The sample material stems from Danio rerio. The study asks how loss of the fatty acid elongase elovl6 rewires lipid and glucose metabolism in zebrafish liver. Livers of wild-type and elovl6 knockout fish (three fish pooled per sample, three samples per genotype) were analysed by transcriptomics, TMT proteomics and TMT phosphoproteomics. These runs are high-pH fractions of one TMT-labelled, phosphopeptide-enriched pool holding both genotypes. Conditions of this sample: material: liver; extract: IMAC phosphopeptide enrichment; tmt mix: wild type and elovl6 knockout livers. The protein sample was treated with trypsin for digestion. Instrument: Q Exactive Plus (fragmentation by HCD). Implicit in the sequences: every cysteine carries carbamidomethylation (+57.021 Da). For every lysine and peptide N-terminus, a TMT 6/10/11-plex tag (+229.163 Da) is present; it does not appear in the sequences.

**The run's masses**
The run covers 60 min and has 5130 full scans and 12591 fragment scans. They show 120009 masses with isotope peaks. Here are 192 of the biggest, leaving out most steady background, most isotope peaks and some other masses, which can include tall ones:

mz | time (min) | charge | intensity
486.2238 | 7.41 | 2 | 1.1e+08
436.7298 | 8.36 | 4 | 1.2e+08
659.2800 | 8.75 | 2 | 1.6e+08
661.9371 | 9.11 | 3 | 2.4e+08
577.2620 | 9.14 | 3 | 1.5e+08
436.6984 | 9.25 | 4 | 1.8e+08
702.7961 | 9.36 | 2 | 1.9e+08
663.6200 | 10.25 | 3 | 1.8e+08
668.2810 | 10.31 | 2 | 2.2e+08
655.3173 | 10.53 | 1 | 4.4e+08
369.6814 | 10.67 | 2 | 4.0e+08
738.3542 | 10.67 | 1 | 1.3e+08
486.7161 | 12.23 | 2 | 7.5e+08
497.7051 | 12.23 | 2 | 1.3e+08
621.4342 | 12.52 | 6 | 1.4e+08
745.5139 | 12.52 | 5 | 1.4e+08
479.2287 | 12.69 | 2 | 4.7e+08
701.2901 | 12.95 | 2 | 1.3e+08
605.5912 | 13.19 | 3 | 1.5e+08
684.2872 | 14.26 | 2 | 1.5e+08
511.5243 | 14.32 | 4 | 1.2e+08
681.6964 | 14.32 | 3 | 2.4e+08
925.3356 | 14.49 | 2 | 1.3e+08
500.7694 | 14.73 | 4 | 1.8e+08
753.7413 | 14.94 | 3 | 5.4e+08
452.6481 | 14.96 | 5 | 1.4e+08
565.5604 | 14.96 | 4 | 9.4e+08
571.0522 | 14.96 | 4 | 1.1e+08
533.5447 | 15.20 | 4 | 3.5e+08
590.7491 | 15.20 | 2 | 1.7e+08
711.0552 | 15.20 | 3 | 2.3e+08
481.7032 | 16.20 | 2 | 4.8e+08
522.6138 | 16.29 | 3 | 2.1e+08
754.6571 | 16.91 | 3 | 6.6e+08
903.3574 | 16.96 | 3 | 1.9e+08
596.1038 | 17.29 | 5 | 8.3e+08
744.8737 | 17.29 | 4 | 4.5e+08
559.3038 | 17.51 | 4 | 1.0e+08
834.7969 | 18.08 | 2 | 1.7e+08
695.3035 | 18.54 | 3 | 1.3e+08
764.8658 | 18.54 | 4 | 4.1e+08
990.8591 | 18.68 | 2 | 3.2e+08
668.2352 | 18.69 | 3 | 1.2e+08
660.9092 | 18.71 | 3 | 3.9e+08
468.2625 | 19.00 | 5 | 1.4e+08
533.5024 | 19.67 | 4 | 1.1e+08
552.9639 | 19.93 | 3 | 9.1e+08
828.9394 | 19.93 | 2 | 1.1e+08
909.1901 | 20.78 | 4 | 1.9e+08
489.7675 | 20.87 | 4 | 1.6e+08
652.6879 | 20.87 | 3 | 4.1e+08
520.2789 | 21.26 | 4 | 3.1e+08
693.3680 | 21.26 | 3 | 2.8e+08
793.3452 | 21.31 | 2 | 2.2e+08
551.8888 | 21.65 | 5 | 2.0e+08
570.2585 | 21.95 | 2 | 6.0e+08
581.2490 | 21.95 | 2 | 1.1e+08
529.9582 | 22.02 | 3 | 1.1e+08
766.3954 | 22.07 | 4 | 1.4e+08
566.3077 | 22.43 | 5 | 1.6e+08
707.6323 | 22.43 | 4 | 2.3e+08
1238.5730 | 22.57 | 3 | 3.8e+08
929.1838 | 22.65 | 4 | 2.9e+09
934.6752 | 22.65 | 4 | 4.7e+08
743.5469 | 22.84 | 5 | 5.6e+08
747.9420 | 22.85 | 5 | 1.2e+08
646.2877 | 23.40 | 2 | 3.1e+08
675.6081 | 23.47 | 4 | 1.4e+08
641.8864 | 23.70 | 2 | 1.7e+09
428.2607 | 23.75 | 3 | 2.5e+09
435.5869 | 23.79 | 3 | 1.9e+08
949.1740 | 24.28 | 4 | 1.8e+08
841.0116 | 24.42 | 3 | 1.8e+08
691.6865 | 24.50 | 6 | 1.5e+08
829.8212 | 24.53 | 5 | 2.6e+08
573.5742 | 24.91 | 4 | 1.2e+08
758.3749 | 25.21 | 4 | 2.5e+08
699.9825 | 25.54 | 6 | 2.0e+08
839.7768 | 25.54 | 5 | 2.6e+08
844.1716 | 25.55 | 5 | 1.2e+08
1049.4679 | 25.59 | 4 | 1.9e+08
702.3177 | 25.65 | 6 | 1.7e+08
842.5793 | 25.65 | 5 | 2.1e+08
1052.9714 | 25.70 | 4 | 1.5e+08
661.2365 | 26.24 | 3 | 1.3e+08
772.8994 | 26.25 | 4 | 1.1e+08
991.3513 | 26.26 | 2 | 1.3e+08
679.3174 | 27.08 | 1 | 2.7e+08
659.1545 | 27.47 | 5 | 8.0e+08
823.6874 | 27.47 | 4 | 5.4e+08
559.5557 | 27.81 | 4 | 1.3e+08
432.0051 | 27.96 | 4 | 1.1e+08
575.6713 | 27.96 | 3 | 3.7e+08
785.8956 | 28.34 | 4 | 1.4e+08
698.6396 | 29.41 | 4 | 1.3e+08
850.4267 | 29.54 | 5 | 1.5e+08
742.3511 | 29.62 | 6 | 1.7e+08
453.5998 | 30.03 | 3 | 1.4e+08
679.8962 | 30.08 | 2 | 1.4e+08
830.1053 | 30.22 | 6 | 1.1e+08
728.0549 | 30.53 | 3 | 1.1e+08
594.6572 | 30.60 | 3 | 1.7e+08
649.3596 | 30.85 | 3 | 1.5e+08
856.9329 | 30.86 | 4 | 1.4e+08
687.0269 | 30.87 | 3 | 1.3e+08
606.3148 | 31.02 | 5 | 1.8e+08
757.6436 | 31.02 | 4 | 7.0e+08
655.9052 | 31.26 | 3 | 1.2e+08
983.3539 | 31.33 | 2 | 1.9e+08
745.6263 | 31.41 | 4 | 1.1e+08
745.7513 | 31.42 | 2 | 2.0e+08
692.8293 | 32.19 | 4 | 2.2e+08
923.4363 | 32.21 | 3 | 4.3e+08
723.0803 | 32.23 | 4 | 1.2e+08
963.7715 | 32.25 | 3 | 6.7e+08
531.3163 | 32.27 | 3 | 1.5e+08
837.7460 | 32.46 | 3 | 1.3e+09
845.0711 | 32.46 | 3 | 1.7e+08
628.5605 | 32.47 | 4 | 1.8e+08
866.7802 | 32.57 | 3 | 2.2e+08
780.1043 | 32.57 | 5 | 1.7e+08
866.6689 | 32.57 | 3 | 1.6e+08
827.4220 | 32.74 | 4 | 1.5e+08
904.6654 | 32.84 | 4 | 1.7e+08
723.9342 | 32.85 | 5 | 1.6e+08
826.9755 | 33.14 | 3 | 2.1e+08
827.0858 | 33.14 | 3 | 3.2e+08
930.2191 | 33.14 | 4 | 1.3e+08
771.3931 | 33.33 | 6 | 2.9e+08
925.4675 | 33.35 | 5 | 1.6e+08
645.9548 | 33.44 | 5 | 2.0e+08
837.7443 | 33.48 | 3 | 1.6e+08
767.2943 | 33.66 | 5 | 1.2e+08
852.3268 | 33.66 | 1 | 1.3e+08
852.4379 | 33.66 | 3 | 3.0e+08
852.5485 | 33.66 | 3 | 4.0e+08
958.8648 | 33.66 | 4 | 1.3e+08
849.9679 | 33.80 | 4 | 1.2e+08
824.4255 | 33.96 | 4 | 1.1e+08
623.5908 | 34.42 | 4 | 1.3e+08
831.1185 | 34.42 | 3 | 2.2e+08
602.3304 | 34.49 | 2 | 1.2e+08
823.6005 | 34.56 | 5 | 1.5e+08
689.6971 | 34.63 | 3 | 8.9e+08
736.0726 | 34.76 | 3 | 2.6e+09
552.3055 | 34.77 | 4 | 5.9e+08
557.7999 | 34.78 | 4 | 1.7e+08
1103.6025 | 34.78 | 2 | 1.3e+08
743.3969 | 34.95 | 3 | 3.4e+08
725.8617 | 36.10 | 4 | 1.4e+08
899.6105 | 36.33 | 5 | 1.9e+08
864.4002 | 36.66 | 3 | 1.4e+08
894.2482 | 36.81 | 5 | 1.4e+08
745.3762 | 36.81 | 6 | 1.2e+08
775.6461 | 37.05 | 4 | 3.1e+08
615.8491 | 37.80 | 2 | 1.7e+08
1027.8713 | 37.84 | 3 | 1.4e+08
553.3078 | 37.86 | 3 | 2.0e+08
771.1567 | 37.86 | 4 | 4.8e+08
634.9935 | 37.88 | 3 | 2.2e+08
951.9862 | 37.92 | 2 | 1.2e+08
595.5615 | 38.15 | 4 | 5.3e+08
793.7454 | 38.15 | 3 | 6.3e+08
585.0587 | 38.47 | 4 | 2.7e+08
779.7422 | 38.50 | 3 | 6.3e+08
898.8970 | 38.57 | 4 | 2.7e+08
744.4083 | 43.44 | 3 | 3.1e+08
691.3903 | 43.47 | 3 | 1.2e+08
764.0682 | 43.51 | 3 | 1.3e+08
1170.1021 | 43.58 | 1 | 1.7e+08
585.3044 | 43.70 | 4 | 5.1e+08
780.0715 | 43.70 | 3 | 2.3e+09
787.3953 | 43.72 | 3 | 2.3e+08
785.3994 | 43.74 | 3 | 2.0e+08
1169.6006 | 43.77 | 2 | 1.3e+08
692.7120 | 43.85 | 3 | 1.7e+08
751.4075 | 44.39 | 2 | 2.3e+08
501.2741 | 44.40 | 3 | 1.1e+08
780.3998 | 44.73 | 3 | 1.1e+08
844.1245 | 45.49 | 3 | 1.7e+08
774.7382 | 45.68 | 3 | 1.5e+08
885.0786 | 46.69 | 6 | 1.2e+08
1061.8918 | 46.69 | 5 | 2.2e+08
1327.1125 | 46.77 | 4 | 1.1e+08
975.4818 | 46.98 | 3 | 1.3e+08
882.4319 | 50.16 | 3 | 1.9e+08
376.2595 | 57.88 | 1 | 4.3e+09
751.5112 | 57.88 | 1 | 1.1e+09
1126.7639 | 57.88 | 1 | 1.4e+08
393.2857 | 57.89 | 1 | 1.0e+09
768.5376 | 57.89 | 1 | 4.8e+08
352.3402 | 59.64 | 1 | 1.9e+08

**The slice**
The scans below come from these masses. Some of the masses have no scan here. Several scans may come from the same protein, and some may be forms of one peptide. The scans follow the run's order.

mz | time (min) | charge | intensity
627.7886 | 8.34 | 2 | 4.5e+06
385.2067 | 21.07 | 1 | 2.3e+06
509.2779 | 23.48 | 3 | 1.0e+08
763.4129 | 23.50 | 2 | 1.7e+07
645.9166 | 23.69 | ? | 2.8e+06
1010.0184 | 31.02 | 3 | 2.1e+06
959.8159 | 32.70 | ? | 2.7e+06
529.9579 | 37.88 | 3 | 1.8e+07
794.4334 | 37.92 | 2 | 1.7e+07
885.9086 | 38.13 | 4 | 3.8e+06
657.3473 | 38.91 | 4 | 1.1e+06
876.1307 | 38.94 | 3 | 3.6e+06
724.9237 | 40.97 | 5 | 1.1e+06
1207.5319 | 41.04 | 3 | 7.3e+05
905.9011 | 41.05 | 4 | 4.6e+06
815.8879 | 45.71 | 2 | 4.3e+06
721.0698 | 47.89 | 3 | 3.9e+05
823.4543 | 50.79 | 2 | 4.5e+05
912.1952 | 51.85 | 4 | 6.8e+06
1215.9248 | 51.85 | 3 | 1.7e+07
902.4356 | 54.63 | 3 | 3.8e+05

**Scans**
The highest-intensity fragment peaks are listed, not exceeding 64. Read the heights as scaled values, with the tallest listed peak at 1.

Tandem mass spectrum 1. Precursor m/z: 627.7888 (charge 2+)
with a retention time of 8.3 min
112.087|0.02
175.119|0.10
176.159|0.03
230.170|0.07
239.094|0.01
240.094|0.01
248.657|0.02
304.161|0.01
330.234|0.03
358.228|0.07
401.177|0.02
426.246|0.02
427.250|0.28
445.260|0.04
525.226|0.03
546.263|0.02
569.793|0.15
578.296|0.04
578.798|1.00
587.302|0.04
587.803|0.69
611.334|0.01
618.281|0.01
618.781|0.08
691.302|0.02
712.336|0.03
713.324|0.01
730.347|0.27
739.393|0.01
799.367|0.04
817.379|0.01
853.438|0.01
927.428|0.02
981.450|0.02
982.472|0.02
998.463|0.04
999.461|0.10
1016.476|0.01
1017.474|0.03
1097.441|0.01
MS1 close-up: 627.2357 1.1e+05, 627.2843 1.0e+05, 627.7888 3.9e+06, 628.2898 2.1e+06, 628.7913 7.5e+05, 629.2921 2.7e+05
First choice: QS[Phospho]PSQNER (0.99)
Source protein: APC regulator of WNT-signaling pathway (apc, A0A0R4IWH7)
Explained peaks:
immonium R-NH3	112.087
y1	175.119
intact tag	230.170
y2	304.161
a1	330.234
b1	358.228
y3-NH3	401.177
b2-H3PO4	427.250
b2	525.226
y4	546.263
precursor-H3PO4++	578.798
b4-H3PO4	611.334
precursor-H2O++	618.781
b4-H2O	691.302
y6-H2O	712.336
y6-NH3	713.324
y6	730.347
b5-H3PO4	739.393
y7-H3PO4	799.367
b6-H3PO4	853.438
b7-H3PO4	982.472

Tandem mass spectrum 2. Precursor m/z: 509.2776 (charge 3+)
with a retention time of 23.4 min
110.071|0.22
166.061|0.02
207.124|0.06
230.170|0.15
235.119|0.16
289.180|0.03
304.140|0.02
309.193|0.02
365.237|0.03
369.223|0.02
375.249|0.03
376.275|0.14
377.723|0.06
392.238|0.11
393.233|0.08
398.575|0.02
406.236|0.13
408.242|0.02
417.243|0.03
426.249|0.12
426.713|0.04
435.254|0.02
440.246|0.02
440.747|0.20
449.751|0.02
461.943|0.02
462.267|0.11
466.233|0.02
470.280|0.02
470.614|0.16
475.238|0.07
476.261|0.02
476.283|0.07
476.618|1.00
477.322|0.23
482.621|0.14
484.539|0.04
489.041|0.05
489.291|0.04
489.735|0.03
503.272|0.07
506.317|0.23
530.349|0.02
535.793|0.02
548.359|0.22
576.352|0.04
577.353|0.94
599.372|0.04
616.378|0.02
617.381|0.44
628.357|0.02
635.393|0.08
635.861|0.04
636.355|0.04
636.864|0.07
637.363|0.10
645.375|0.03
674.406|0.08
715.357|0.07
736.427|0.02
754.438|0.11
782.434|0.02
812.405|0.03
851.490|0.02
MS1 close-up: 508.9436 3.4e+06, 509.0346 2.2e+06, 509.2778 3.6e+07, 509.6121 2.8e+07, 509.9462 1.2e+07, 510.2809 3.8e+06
First choice: YLAPHS[Phospho]ATK (0.99)
Source protein: a variant or close relative of Vitellogenin 5 precursor (vtg5, A0A8M1N6R0)
Explained peaks:
immonium H	110.071
int(PH-CO)	207.124
intact tag	230.170
int(PH)	235.119
y4-H3PO4++	309.193
a1	365.237
y1	376.275
y5-H3PO4++	377.723
b1	393.233
b5++	406.236
y6-H3PO4++	426.249
y5++	426.713
b6-H3PO4++	440.747
y6-H2O++	466.233
y6++	475.238
b7-H3PO4++	476.261
precursor-H3PO4+++	476.618
y2	477.322
b6++	489.735
precursor-H2O+++	503.272
b2	506.317
y3-H2O	530.349
y3	548.359
b3	577.353
y4-H3PO4	617.381
b4	674.406
y4	715.357
y5-H3PO4	754.438
y6-H3PO4	851.490

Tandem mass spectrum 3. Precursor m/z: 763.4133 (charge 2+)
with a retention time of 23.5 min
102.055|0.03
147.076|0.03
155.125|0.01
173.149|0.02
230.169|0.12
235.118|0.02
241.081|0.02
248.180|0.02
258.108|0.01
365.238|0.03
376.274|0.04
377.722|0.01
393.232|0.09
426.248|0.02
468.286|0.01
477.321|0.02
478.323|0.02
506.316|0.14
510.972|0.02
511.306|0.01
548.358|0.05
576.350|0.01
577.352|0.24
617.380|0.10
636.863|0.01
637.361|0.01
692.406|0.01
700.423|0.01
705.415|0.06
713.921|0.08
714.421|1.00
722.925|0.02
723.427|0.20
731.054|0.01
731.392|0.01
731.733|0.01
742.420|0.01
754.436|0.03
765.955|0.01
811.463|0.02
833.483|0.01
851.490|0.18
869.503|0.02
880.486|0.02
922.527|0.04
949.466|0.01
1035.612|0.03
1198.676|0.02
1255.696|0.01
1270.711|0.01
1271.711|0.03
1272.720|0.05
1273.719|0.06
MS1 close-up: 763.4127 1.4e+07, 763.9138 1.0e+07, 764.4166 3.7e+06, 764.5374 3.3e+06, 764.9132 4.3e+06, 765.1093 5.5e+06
Same neutral mass as scan 2, in a different charge state and at about the same time. The peaks in common include scan 2's b1, b2, b3, y1, y2 and y3.
First choice: YLAPHS[Phospho]ATK (0.99)
Source protein: a variant or close relative of Vitellogenin 5 precursor (vtg5, A0A8M1N6R0)
Explained peaks:
intact tag	230.169
int(PH)	235.118
a1	365.238
y1	376.274
y5-H3PO4++	377.722
b1	393.232
y6-H3PO4++	426.248
y2	477.321
a2	478.323
b2	506.316
y3	548.358
b3	577.352
y4-H3PO4	617.380
precursor-H3PO4++	714.421
y5-H3PO4	754.436
b5	811.463
y6-H3PO4	851.490
b6-H3PO4	880.486
y7-H3PO4	922.527
y6	949.466
y8-H3PO4	1035.612

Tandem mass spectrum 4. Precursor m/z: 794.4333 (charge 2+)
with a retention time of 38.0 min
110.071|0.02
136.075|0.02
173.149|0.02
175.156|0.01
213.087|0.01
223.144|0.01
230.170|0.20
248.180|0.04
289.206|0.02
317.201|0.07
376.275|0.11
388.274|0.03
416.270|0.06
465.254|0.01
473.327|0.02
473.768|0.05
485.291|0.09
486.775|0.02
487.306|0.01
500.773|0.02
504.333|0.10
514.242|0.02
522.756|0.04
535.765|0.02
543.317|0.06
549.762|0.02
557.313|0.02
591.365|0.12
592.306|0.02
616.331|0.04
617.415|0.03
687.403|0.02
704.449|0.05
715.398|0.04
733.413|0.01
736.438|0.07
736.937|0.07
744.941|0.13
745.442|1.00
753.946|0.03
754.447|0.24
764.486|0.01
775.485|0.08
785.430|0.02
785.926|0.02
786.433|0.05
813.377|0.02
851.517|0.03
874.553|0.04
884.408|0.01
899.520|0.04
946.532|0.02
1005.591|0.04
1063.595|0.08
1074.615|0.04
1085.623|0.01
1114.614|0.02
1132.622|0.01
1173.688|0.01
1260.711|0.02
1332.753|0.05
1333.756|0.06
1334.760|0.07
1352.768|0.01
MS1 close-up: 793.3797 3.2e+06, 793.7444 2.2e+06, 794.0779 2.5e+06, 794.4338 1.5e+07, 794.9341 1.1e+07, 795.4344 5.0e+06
First choice: SVS[Phospho]MVAISQK (0.99)
Source protein: A-kinase anchor protein 13 isoform X1 (akap13, A0A8M3AWE0)
Explained peaks:
intact tag	230.170
a1	289.206
b1	317.201
y1	376.275
a2	388.274
b2	416.270
b3-H3PO4	485.291
y2-NH3	487.306
y2	504.333
y3	591.365
b4-H3PO4	616.331
y4	704.449
b5-H3PO4	715.398
precursor-H3PO4++	745.442
y5	775.485
precursor-H2O++	785.430
precursor-H2O++ iso1	785.926
b6-H3PO4	786.433
b5	813.377
y6	874.553
b6	884.408
b7-H3PO4	899.520
y7	1005.591
y8-H3PO4	1074.615
b9-H3PO4	1114.614
y9-H3PO4	1173.688

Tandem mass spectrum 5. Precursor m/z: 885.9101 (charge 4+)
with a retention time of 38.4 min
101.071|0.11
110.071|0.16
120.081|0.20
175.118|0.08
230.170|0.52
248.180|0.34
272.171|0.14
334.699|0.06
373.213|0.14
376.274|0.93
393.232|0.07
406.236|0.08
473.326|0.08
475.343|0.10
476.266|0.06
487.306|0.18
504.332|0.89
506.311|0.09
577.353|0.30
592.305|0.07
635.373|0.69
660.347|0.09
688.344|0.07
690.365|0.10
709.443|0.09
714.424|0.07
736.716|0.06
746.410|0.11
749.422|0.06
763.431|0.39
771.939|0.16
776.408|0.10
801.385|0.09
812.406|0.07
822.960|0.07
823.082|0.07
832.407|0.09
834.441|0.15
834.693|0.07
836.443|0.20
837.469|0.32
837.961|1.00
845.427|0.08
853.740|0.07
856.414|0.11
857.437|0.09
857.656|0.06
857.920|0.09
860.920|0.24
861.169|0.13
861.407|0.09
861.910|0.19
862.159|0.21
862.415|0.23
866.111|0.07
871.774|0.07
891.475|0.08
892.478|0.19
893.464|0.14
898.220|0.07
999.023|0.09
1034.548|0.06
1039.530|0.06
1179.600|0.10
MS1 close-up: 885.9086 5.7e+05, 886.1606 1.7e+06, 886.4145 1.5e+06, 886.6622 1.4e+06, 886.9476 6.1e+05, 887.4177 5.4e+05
First choice: YLAPHSATKDTSS[Phospho]GS[Phospho]AAAS[Phospho]FEQMQK (0.20); or YLAPHSATKDTS[Phospho]SGS[Phospho]AAAS[Phospho]FEQMQK (0.20); or YLAPHSATKDTS[Phospho]S[Phospho]GSAAAS[Phospho]FEQMQK (0.15); or YLAPHSATKDT[Phospho]SSGS[Phospho]AAAS[Phospho]FEQMQK (0.05)
Source protein: a variant or close relative of Vitellogenin 5 precursor (vtg5, A0A8M1N6R0), if the peptide is right
Explained peaks (first sequence):
immonium Q	101.071
immonium H	110.071
immonium F	120.081
intact tag	230.170
y1	376.274
b1	393.232
b5++	406.236
b7-H2O++	476.266
y2-NH3	487.306
y2	504.332
b2	506.311
b3	577.353
y3	635.373
b9++	714.424
y4-NH3	746.410
y4	763.431
b10++	771.939
b19+++	834.693
precursor-H3PO4++++	861.407
y5	892.478
y8-H3PO4	1179.600

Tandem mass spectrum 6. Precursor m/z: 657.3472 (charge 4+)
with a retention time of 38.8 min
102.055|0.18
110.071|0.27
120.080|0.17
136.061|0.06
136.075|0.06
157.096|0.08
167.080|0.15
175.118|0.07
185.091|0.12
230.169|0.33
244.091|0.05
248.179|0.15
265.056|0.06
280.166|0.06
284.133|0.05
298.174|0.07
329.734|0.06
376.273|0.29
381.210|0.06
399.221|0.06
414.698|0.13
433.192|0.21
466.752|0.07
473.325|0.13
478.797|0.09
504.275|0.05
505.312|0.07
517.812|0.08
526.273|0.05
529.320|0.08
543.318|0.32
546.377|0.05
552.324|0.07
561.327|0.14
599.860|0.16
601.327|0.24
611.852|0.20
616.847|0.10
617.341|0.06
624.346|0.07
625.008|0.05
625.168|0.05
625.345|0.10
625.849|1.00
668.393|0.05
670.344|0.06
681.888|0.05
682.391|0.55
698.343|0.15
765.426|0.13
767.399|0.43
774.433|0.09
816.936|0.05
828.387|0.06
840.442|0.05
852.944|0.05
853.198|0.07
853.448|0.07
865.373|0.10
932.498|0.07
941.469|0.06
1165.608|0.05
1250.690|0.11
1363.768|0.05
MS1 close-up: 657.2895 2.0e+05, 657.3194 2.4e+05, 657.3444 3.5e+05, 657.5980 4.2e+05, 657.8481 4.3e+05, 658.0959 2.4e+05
First choice: KSSSVSSEIPSLTPS[Phospho]PESIR (0.99)
Source protein: A-kinase anchor protein 13 isoform X1 (akap13, A0A8M3AWE0)
Explained peaks:
immonium E	102.055
int(PS-CO)	157.096
int(PS-H2O)	167.080
y1	175.118
int(PS)	185.091
intact tag	230.169
int(PS[Phospho])	265.056
int(IPS-H2O)	280.166
int(IPS)	298.174
int(PSLT)	399.221
y7++	433.192
y4	504.275
b6++	517.812
b7-H2O++	552.324
b7++	561.327
y5	601.327
b8-H2O++	616.847
b8-NH3++	617.341
b8++	625.849
y6-H3PO4	670.344
b9++	682.391
b11-H2O++	765.426
y7-H3PO4	767.399
b11++	774.433
y7	865.373
y11-H3PO4	1165.608
b8	1250.690
b9	1363.768

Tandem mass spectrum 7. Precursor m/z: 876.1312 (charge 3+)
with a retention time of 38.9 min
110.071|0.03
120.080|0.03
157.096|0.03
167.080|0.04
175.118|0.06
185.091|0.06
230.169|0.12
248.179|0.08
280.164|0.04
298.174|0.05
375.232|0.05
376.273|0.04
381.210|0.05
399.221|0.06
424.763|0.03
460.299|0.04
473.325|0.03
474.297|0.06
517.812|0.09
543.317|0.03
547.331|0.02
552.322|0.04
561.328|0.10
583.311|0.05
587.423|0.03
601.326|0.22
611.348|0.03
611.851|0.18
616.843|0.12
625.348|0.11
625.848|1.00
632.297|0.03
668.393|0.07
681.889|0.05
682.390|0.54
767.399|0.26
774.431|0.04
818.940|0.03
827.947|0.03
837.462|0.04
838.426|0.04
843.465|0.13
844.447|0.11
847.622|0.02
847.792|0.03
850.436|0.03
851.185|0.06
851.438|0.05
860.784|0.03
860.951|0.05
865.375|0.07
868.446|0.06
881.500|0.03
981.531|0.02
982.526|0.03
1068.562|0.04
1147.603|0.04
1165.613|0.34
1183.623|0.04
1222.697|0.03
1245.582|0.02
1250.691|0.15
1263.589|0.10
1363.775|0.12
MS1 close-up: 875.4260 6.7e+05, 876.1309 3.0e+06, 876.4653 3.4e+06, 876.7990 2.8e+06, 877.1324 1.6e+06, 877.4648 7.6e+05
The same neutral mass as scan 6, at another charge and at about the same time. Recurring here: scan 6's b8, b8++, b9, b9++, b11++, y1, y5 and y7.
First choice: KSSSVSSEIPSLTPS[Phospho]PESIR (0.99)
Source protein: A-kinase anchor protein 13 isoform X1 (akap13, A0A8M3AWE0)
Explained peaks:
int(PS-CO)	157.096
int(PS-H2O)	167.080
y1	175.118
int(PS)	185.091
intact tag	230.169
int(IPS-H2O)	280.164
int(IPS)	298.174
y3	375.232
int(PSLT)	399.221
b4++	424.763
b5++	474.297
b6++	517.812
b7-H2O++	552.322
b7++	561.328
y5-H2O	583.311
b1	587.423
y5	601.326
b8-H2O++	616.843
b8++	625.848
y11++	632.297
b9++	682.390
y7-H3PO4	767.399
b11++	774.431
precursor-H3PO4+++	843.465
y7	865.375
y8-H3PO4	868.446
b13++	881.500
y9-H3PO4	981.531
y10-H3PO4	1068.562
y11-H3PO4	1165.613
a8	1222.697
y11-H2O	1245.582
b8	1250.691
y11	1263.589
b9	1363.775

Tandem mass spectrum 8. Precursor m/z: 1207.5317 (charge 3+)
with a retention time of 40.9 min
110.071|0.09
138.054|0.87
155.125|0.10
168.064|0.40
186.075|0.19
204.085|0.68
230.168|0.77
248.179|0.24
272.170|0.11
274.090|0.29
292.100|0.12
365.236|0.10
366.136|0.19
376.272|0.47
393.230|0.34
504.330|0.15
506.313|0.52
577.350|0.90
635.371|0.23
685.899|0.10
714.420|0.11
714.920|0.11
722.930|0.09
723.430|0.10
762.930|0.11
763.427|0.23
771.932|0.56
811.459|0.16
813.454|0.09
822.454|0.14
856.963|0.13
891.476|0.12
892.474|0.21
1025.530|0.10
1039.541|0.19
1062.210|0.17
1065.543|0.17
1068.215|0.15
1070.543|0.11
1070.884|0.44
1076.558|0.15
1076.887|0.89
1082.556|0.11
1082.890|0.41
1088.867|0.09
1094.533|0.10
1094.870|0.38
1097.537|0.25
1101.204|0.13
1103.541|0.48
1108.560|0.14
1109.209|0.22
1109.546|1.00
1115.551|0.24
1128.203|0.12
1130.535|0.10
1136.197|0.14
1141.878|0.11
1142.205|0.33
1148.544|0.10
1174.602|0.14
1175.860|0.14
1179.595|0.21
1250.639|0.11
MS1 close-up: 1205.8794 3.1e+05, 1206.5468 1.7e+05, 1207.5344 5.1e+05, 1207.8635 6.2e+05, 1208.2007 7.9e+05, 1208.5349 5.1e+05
Against scan 3, this peptide measures about 2094.76 Da heavier. The peaks in common include that scan's b1, b2, b3, b5 and y1.
First choice: YLAPHSATKDTS[Phospho]S[Phospho]GS[Phospho]AAAS[Phospho]FEQMQK (0.85); or YLAPHSATKDT[Phospho]SS[Phospho]GS[Phospho]AAAS[Phospho]FEQMQK (0.05)
Source protein: a variant or close relative of Vitellogenin 5 precursor (vtg5, A0A8M1N6R0)
Explained peaks (first sequence):
immonium H	110.071
intact tag	230.168
a1	365.236
y1	376.272
b1	393.230
y2	504.330
b2	506.313
b3	577.350
y3	635.371
b9++	714.420
b9++ iso1	714.920
b10-H2O++	762.930
y4	763.427
b10++	771.932
b5	811.459
b11-H2O++	813.454
b11++	822.454
b12-H3PO4++	856.963
y5	892.474
y6	1039.541
y7-H3PO4	1108.560
y8-H3PO4	1179.595
y9-H3PO4	1250.639

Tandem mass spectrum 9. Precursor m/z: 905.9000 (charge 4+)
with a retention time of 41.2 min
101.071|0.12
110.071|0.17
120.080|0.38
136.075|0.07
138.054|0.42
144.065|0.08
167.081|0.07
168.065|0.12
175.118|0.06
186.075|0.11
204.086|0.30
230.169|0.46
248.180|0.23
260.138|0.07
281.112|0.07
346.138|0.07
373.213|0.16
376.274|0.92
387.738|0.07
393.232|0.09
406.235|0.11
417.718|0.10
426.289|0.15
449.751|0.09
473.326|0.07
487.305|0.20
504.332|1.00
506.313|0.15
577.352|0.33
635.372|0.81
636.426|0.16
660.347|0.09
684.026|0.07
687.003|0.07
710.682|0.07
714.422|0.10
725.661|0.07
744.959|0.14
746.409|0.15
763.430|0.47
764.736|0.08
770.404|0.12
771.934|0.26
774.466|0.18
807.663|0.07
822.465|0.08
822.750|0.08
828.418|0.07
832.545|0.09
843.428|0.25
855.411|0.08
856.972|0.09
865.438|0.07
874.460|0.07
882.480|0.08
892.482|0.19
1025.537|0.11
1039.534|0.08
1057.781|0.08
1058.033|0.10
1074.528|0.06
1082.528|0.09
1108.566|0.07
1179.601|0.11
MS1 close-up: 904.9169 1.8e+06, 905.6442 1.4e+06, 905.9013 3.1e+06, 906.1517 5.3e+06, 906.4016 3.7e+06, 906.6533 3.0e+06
Same neutral mass as scan 8, at another charge and at about the same time. The peaks in common include scan 8's b9++, b10++, b11++, y1, y2, y3, y4 and y6.
First choice: YLAPHSATKDTS[Phospho]S[Phospho]GS[Phospho]AAAS[Phospho]FEQMQK (0.80); or YLAPHSATKDT[Phospho]SS[Phospho]GS[Phospho]AAAS[Phospho]FEQMQK (0.10)
Source protein: a variant or close relative of Vitellogenin 5 precursor (vtg5, A0A8M1N6R0)
Explained peaks (first sequence):
immonium Q	101.071
immonium H	110.071
immonium F	120.080
immonium Y	136.075
intact tag	230.169
y1	376.274
b1	393.232
b5++	406.235
b6++	449.751
y2-NH3	487.305
y2	504.332
b2	506.313
b3	577.352
y3	635.372
b9++	714.422
y4-NH3	746.409
y4	763.430
b10++	771.934
b11++	822.465
b12-H3PO4++	856.972
y5-H2O	874.460
y6	1039.534
y7-H3PO4	1108.566
y8-H3PO4	1179.601

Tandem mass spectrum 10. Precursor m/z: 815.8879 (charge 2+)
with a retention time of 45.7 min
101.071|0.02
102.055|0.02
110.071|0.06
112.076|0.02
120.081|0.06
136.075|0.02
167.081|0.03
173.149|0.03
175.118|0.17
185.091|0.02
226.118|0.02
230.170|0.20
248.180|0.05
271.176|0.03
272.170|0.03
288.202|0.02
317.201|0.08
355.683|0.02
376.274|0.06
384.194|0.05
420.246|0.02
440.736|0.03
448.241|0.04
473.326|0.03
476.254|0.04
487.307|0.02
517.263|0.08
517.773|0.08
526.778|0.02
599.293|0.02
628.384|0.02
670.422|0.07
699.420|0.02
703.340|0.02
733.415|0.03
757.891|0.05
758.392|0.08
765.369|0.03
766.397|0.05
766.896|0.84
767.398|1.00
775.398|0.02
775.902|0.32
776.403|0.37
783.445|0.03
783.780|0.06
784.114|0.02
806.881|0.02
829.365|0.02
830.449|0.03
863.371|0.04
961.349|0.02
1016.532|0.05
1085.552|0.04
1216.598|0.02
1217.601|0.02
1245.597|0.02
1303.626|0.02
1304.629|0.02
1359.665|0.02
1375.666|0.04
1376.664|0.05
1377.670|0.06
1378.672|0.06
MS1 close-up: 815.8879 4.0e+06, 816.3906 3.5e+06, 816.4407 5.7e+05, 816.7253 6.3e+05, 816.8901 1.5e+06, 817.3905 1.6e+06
First choice: SMS[Phospho]WCPSVVLR (0.99)
Source protein: A-kinase anchor protein 13 isoform X1 (akap13, A0A8M3AWE0)
Explained peaks:
y1	175.118
intact tag	230.170
y2-NH3	271.176
y2	288.202
b1	317.201
a2	420.246
b2	448.241
b3-H3PO4	517.263
y6	670.422
b4-H3PO4	703.340
precursor-H3PO4++	766.896
precursor-H3PO4++ iso1	767.398
precursor-H2O++	806.881
y7	830.449
b5-H3PO4	863.371
b5	961.349
y8	1016.532
y9-H3PO4	1085.552
y10-H3PO4	1216.598
y10-H3PO4 iso1	1217.601
b9-H3PO4	1245.597

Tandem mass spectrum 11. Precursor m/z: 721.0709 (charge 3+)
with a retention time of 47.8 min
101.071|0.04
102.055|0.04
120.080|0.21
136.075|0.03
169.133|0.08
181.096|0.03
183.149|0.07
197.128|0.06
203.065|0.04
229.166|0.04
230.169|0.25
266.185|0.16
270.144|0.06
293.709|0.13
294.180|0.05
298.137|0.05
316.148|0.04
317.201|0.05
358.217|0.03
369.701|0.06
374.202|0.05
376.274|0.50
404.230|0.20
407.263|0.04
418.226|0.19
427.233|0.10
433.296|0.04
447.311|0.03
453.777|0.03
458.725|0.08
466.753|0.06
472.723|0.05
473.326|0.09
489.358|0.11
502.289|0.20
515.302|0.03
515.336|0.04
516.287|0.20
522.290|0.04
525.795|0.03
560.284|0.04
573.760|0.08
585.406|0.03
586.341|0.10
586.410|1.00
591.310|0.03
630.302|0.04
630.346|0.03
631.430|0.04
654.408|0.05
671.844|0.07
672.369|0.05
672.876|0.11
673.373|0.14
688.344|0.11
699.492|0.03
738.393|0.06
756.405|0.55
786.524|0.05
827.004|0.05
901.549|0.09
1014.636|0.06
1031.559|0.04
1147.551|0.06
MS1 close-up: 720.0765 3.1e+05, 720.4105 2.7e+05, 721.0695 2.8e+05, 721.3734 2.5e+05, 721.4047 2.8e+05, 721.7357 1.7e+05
First choice: SPTAST[Phospho]PPVIDSLPIK (0.95)
Source protein: APC regulator of WNT-signaling pathway (apc, A0A0R4IWH7)
Explained peaks:
int(PV-CO)	169.133
int(PV)	197.128
int(DS)	203.065
intact tag	230.169
int(PTA)	270.144
y3++	293.709
int(PPV)	294.180
int(IDS-H2O)	298.137
int(IDS)	316.148
b1	317.201
y1	376.274
int(PPVI)	407.263
y2	489.358
b3	515.302
int(PPVID)	522.290
b4	586.341
y3	586.410
y10++	654.408
b5	673.373
y4	699.492
b6-H3PO4	756.405
y5	786.524
y6	901.549
y7	1014.636
b9	1147.551

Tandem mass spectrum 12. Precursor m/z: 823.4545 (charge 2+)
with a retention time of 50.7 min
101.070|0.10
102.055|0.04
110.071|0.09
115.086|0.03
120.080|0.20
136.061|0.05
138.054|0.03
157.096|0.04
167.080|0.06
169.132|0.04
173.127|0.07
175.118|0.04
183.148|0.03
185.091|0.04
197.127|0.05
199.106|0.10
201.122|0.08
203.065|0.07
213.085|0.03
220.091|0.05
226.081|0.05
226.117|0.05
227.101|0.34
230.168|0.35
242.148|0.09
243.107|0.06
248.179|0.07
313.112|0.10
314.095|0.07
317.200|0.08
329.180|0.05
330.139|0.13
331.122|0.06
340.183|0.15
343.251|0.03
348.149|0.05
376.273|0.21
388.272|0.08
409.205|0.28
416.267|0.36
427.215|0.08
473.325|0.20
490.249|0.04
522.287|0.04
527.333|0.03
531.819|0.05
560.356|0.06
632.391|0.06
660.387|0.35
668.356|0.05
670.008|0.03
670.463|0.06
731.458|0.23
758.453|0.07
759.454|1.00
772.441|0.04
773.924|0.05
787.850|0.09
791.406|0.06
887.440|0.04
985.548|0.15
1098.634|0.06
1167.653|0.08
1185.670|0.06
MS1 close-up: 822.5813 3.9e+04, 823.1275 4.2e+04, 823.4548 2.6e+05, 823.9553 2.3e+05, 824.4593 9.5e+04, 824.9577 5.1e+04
First choice: SVPFVPELSLQNS (0.99)
Source protein: Vitellogenin 5 precursor (vtg5, A0A8M1N6R0)
Explained peaks:
immonium Q	101.070
immonium E	102.055
immonium F	120.080
int(VP-CO)	169.132
int(LS-CO)	173.127
int(VP)	197.127
int(PE-CO)	199.106
int(LS)	201.122
y2-NH3	203.065
y2	220.091
int(PE)	227.101
intact tag	230.168
int(LQ)	242.148
int(QN)	243.107
b1	317.200
int(SLQ)	329.180
y3-H2O	330.139
y3-NH3	331.122
int(PEL)	340.183
y3	348.149
a2	388.272
b2	416.267
int(PELS)	427.215
a4	632.391
b4	660.387
int(PELSLQ)	668.356
a5	731.458
b5	759.454
y8	887.440
b7	985.548
b8	1098.634
b9-H2O	1167.653
b9	1185.670

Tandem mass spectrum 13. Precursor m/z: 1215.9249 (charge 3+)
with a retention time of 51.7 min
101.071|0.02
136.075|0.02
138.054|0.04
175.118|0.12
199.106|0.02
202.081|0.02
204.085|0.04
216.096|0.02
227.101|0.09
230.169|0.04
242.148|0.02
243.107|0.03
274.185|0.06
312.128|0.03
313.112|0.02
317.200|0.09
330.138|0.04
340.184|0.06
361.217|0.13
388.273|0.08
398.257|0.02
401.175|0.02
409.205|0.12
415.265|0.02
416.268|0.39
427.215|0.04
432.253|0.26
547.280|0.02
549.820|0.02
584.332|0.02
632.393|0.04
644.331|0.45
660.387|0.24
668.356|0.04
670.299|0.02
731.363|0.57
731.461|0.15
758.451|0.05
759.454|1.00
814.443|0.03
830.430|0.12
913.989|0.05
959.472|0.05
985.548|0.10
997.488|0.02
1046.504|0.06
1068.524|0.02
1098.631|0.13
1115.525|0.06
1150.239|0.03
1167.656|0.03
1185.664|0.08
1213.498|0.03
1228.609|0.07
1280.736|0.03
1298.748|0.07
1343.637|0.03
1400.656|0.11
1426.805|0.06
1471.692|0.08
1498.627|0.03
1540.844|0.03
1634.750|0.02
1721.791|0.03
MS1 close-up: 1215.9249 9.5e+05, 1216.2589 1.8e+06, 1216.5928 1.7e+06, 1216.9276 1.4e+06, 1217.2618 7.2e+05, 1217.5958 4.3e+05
Relative to scan 12, the neutral mass is about 1999.86 Da heavier. Shared peaks include scan 12's b1, b2, b4, b5, b7, b8 and b9.
First choice: SVPFVPELSLQNSQASYAGDLS[Phospho]SEVSPDASVR (0.95)
Source protein: Vitellogenin 5 precursor (vtg5, A0A8M1N6R0)
Explained peaks:
immonium Q	101.071
immonium Y	136.075
y1	175.118
int(PE-CO)	199.106
int(NS)	202.081
int(SQ)	216.096
int(PE)	227.101
intact tag	230.169
int(LQ)	242.148
int(QN)	243.107
y2	274.185
int(QNS-H2O)	312.128
b1	317.200
int(QNS)	330.138
int(PEL)	340.184
y3	361.217
a2	388.273
b2-H2O	398.257
int(NSQA)	401.175
b2	416.268
int(PELS)	427.215
y4	432.253
y5	547.280
a4	632.393
y6	644.331
b4	660.387
int(PELSLQ)	668.356
y7	731.363
a5	731.461
b5	759.454
y8	830.430
y9	959.472
b7	985.548
y10	1046.504
b8	1098.631
y11-H3PO4	1115.525
b9-H2O	1167.656
b9	1185.664
y11	1213.498
y12-H3PO4	1228.609
b10-H2O	1280.736
b10	1298.748
y13-H3PO4	1343.637
y14-H3PO4	1400.656
b11	1426.805
y15-H3PO4	1471.692
y14	1498.627
b12	1540.844
y16-H3PO4	1634.750
y17-H3PO4	1721.791

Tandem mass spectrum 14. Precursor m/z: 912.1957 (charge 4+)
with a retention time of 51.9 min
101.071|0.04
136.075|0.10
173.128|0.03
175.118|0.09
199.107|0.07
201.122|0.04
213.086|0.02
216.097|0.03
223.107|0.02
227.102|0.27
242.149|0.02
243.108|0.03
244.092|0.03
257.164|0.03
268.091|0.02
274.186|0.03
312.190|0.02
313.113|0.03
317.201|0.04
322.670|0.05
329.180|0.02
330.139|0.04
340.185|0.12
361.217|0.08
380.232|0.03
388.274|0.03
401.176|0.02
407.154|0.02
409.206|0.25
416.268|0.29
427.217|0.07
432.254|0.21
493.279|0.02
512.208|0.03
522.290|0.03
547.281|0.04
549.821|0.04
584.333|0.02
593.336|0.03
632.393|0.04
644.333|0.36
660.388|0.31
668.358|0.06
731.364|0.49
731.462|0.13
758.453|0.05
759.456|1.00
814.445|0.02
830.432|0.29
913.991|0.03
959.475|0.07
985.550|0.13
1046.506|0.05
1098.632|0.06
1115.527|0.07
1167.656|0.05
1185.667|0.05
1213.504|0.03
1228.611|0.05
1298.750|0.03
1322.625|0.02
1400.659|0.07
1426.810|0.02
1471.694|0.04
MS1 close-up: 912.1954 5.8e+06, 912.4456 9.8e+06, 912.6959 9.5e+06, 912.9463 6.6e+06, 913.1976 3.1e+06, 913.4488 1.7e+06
The same neutral mass as scan 13, in a different charge state and at about the same time. Shared peaks include scan 13's y4, y5, y6, y7, y8, y9, y10 and y11.
First choice: SVPFVPELSLQNSQASYAGDLS[Phospho]SEVSPDASVR (0.95)
Source protein: Vitellogenin 5 precursor (vtg5, A0A8M1N6R0)
Explained peaks:
immonium Q	101.071
immonium Y	136.075
int(LS-CO)	173.128
y1	175.118
int(PE-CO)	199.107
int(LS)	201.122
int(PD)	213.086
int(SQ)	216.097
int(PE)	227.102
int(LQ)	242.149
int(QN)	243.108
int(AGD)	244.092
y2	274.186
b1	317.201
y6++	322.670
int(SLQ)	329.180
int(QNS)	330.139
int(PEL)	340.185
y3	361.217
a2	388.274
int(NSQA)	401.176
int(YAGD)	407.154
b2	416.268
int(PELS)	427.217
y4	432.254
y5	547.281
a4	632.393
y6	644.333
b4	660.388
int(PELSLQ)	668.358
y7	731.364
a5	731.462
b5	759.456
y8	830.432
y9	959.475
b7	985.550
y10	1046.506
b8	1098.632
y11-H3PO4	1115.527
b9-H2O	1167.656
b9	1185.667
y11	1213.504
y12-H3PO4	1228.611
b10	1298.750
y14-H3PO4	1400.659
b11	1426.810
y15-H3PO4	1471.694

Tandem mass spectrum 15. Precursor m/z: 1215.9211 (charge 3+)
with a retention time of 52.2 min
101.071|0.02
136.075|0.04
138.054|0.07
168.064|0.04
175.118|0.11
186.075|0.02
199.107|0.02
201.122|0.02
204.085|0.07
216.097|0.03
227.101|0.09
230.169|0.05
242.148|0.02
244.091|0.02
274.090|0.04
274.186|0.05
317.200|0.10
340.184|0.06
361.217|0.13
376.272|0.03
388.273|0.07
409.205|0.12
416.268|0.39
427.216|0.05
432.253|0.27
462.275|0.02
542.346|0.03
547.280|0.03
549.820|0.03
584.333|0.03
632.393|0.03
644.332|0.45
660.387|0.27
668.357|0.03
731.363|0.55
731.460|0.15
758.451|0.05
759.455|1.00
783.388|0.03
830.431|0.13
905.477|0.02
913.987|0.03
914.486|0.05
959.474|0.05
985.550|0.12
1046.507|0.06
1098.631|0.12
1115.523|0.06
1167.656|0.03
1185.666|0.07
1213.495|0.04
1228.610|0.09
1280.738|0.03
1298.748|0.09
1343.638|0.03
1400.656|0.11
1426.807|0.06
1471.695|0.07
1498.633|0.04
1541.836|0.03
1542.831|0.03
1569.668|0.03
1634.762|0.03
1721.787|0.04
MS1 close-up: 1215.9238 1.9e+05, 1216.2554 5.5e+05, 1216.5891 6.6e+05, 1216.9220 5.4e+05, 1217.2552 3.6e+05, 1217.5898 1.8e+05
Same precursor as scan 13. Shared peaks include scan 13's y5, y6, y7, y8, y9, y10, y11 and y14.
First choice: SVPFVPELSLQNSQASYAGDLS[Phospho]SEVSPDASVR (0.95)
Source protein: Vitellogenin 5 precursor (vtg5, A0A8M1N6R0)
Explained peaks:
immonium Q	101.071
immonium Y	136.075
y1	175.118
int(PE-CO)	199.107
int(LS)	201.122
int(SQ)	216.097
int(PE)	227.101
intact tag	230.169
int(LQ)	242.148
int(AGD)	244.091
y2	274.186
b1	317.200
int(PEL)	340.184
y3	361.217
a2	388.273
b2	416.268
int(PELS)	427.216
y4	432.253
y5	547.280
a4	632.393
y6	644.332
b4	660.387
int(PELSLQ)	668.357
y7	731.363
a5	731.460
b5	759.455
y8	830.431
y9	959.474
b7	985.550
y10	1046.507
b8	1098.631
y11-H3PO4	1115.523
b9-H2O	1167.656
b9	1185.666
y11	1213.495
y12-H3PO4	1228.610
b10-H2O	1280.738
b10	1298.748
y13-H3PO4	1343.638
y14-H3PO4	1400.656
b11	1426.807
y15-H3PO4	1471.695
y14	1498.633
y15	1569.668
y16-H3PO4	1634.762
y17-H3PO4	1721.787

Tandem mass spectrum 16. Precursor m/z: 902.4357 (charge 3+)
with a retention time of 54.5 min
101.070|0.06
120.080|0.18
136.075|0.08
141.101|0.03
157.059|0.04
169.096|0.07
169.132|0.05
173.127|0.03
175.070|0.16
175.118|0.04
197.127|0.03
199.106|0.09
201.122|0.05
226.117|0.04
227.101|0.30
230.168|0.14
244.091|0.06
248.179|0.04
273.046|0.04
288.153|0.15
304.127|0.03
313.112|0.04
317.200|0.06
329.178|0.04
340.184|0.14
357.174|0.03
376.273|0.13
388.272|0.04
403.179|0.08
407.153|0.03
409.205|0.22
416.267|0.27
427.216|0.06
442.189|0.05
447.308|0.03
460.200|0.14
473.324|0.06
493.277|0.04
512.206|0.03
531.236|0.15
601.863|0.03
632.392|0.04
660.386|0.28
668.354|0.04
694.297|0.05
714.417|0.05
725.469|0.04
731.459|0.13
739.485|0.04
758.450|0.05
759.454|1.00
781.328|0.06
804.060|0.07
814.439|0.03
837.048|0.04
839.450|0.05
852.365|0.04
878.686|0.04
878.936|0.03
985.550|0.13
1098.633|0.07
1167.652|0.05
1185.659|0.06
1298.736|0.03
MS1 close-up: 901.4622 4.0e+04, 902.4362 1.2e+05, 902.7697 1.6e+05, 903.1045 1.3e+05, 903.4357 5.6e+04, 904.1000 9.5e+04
Relative to scan 15, the neutral mass is about 940.46 Da lighter. Shared peaks include scan 15's b1, b2, b4, b5, b7, b8, b9 and b10. Moved by the same mass: that scan's y11 to 273.046 (y2 here).
First choice: SVPFVPELSLQNSQASYAGDLSS[Phospho] (0.65); or SVPFVPELSLQNSQASYAGDLS[Phospho]S (0.35)
Source protein: Vitellogenin 5 precursor (vtg5, A0A8M1N6R0)
Explained peaks (first sequence):
immonium Q	101.070
immonium F	120.080
immonium Y	136.075
int(VP-CO)	169.132
int(LS-CO)	173.127
y2-H3PO4	175.070
int(VP)	197.127
int(PE-CO)	199.106
int(LS)	201.122
int(PE)	227.101
intact tag	230.168
int(AGD)	244.091
y2	273.046
y3-H3PO4	288.153
b1	317.200
int(SLQ)	329.178
int(PEL)	340.184
int(AGDL)	357.174
a2	388.272
y4-H3PO4	403.179
int(YAGD)	407.153
b2	416.267
int(PELS)	427.216
y5-H3PO4	460.200
y6-H3PO4	531.236
a4	632.392
b4	660.386
int(PELSLQ)	668.354
y7-H3PO4	694.297
a5	731.459
b5	759.454
y8-H3PO4	781.328
y9-H3PO4	852.365
b7	985.550
b8	1098.633
b9-H2O	1167.652
b9	1185.659
b10	1298.736

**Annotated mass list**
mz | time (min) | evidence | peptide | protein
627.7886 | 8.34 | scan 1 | QS[Phospho]PSQNER | apc
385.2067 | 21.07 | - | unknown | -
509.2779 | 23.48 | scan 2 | YLAPHS[Phospho]ATK | a variant or close relative of vtg5
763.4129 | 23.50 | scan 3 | YLAPHS[Phospho]ATK | a variant or close relative of vtg5
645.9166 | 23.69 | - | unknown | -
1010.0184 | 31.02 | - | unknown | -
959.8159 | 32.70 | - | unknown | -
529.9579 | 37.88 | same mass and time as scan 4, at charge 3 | SVS[Phospho]MVAISQK | akap13
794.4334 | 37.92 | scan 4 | SVS[Phospho]MVAISQK | akap13
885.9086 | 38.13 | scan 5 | YLAPHSATKDTSS[Phospho]GS[Phospho]AAAS[Phospho]FEQMQK (only a guess) | a variant or close relative of vtg5, if the peptide is right
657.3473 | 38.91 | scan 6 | KSSSVSSEIPSLTPS[Phospho]PESIR | akap13
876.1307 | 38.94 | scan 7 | KSSSVSSEIPSLTPS[Phospho]PESIR | akap13
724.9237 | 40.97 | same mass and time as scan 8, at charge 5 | YLAPHSATKDTS[Phospho]S[Phospho]GS[Phospho]AAAS[Phospho]FEQMQK (site uncertain) | a variant or close relative of vtg5
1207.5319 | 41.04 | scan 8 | YLAPHSATKDTS[Phospho]S[Phospho]GS[Phospho]AAAS[Phospho]FEQMQK (site uncertain) | a variant or close relative of vtg5
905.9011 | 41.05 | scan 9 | YLAPHSATKDTS[Phospho]S[Phospho]GS[Phospho]AAAS[Phospho]FEQMQK (site uncertain) | a variant or close relative of vtg5
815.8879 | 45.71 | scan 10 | SMS[Phospho]WCPSVVLR | akap13
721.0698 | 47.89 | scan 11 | SPTAST[Phospho]PPVIDSLPIK | apc
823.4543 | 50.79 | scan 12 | SVPFVPELSLQNS | vtg5
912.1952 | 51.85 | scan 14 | SVPFVPELSLQNSQASYAGDLS[Phospho]SEVSPDASVR | vtg5
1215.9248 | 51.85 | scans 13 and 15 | SVPFVPELSLQNSQASYAGDLS[Phospho]SEVSPDASVR | vtg5
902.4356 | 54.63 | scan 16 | SVPFVPELSLQNSQASYAGDLSS[Phospho] (site uncertain) | vtg5

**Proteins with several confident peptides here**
- Scans 1 and 11: 2 peptides of APC regulator of WNT-signaling pathway (apc, A0A0R4IWH7). These scans cover residues 1018-1025 and 2597-2612 of its 2754 residues.
- Scans 2, 3, 8, 9, 12, 13, 14, 15 and 16: 5 peptides of Vitellogenin 5 precursor (vtg5, A0A8M1N6R0) or of its close relatives. Scan 5 may belong here too.
- Scans 4, 6, 7 and 10: 3 peptides of A-kinase anchor protein 13 isoform X1 (akap13, A0A8M3AWE0). These scans cover residues 1126-1145, 1300-1310 and 1403-1412 of its 2553 residues.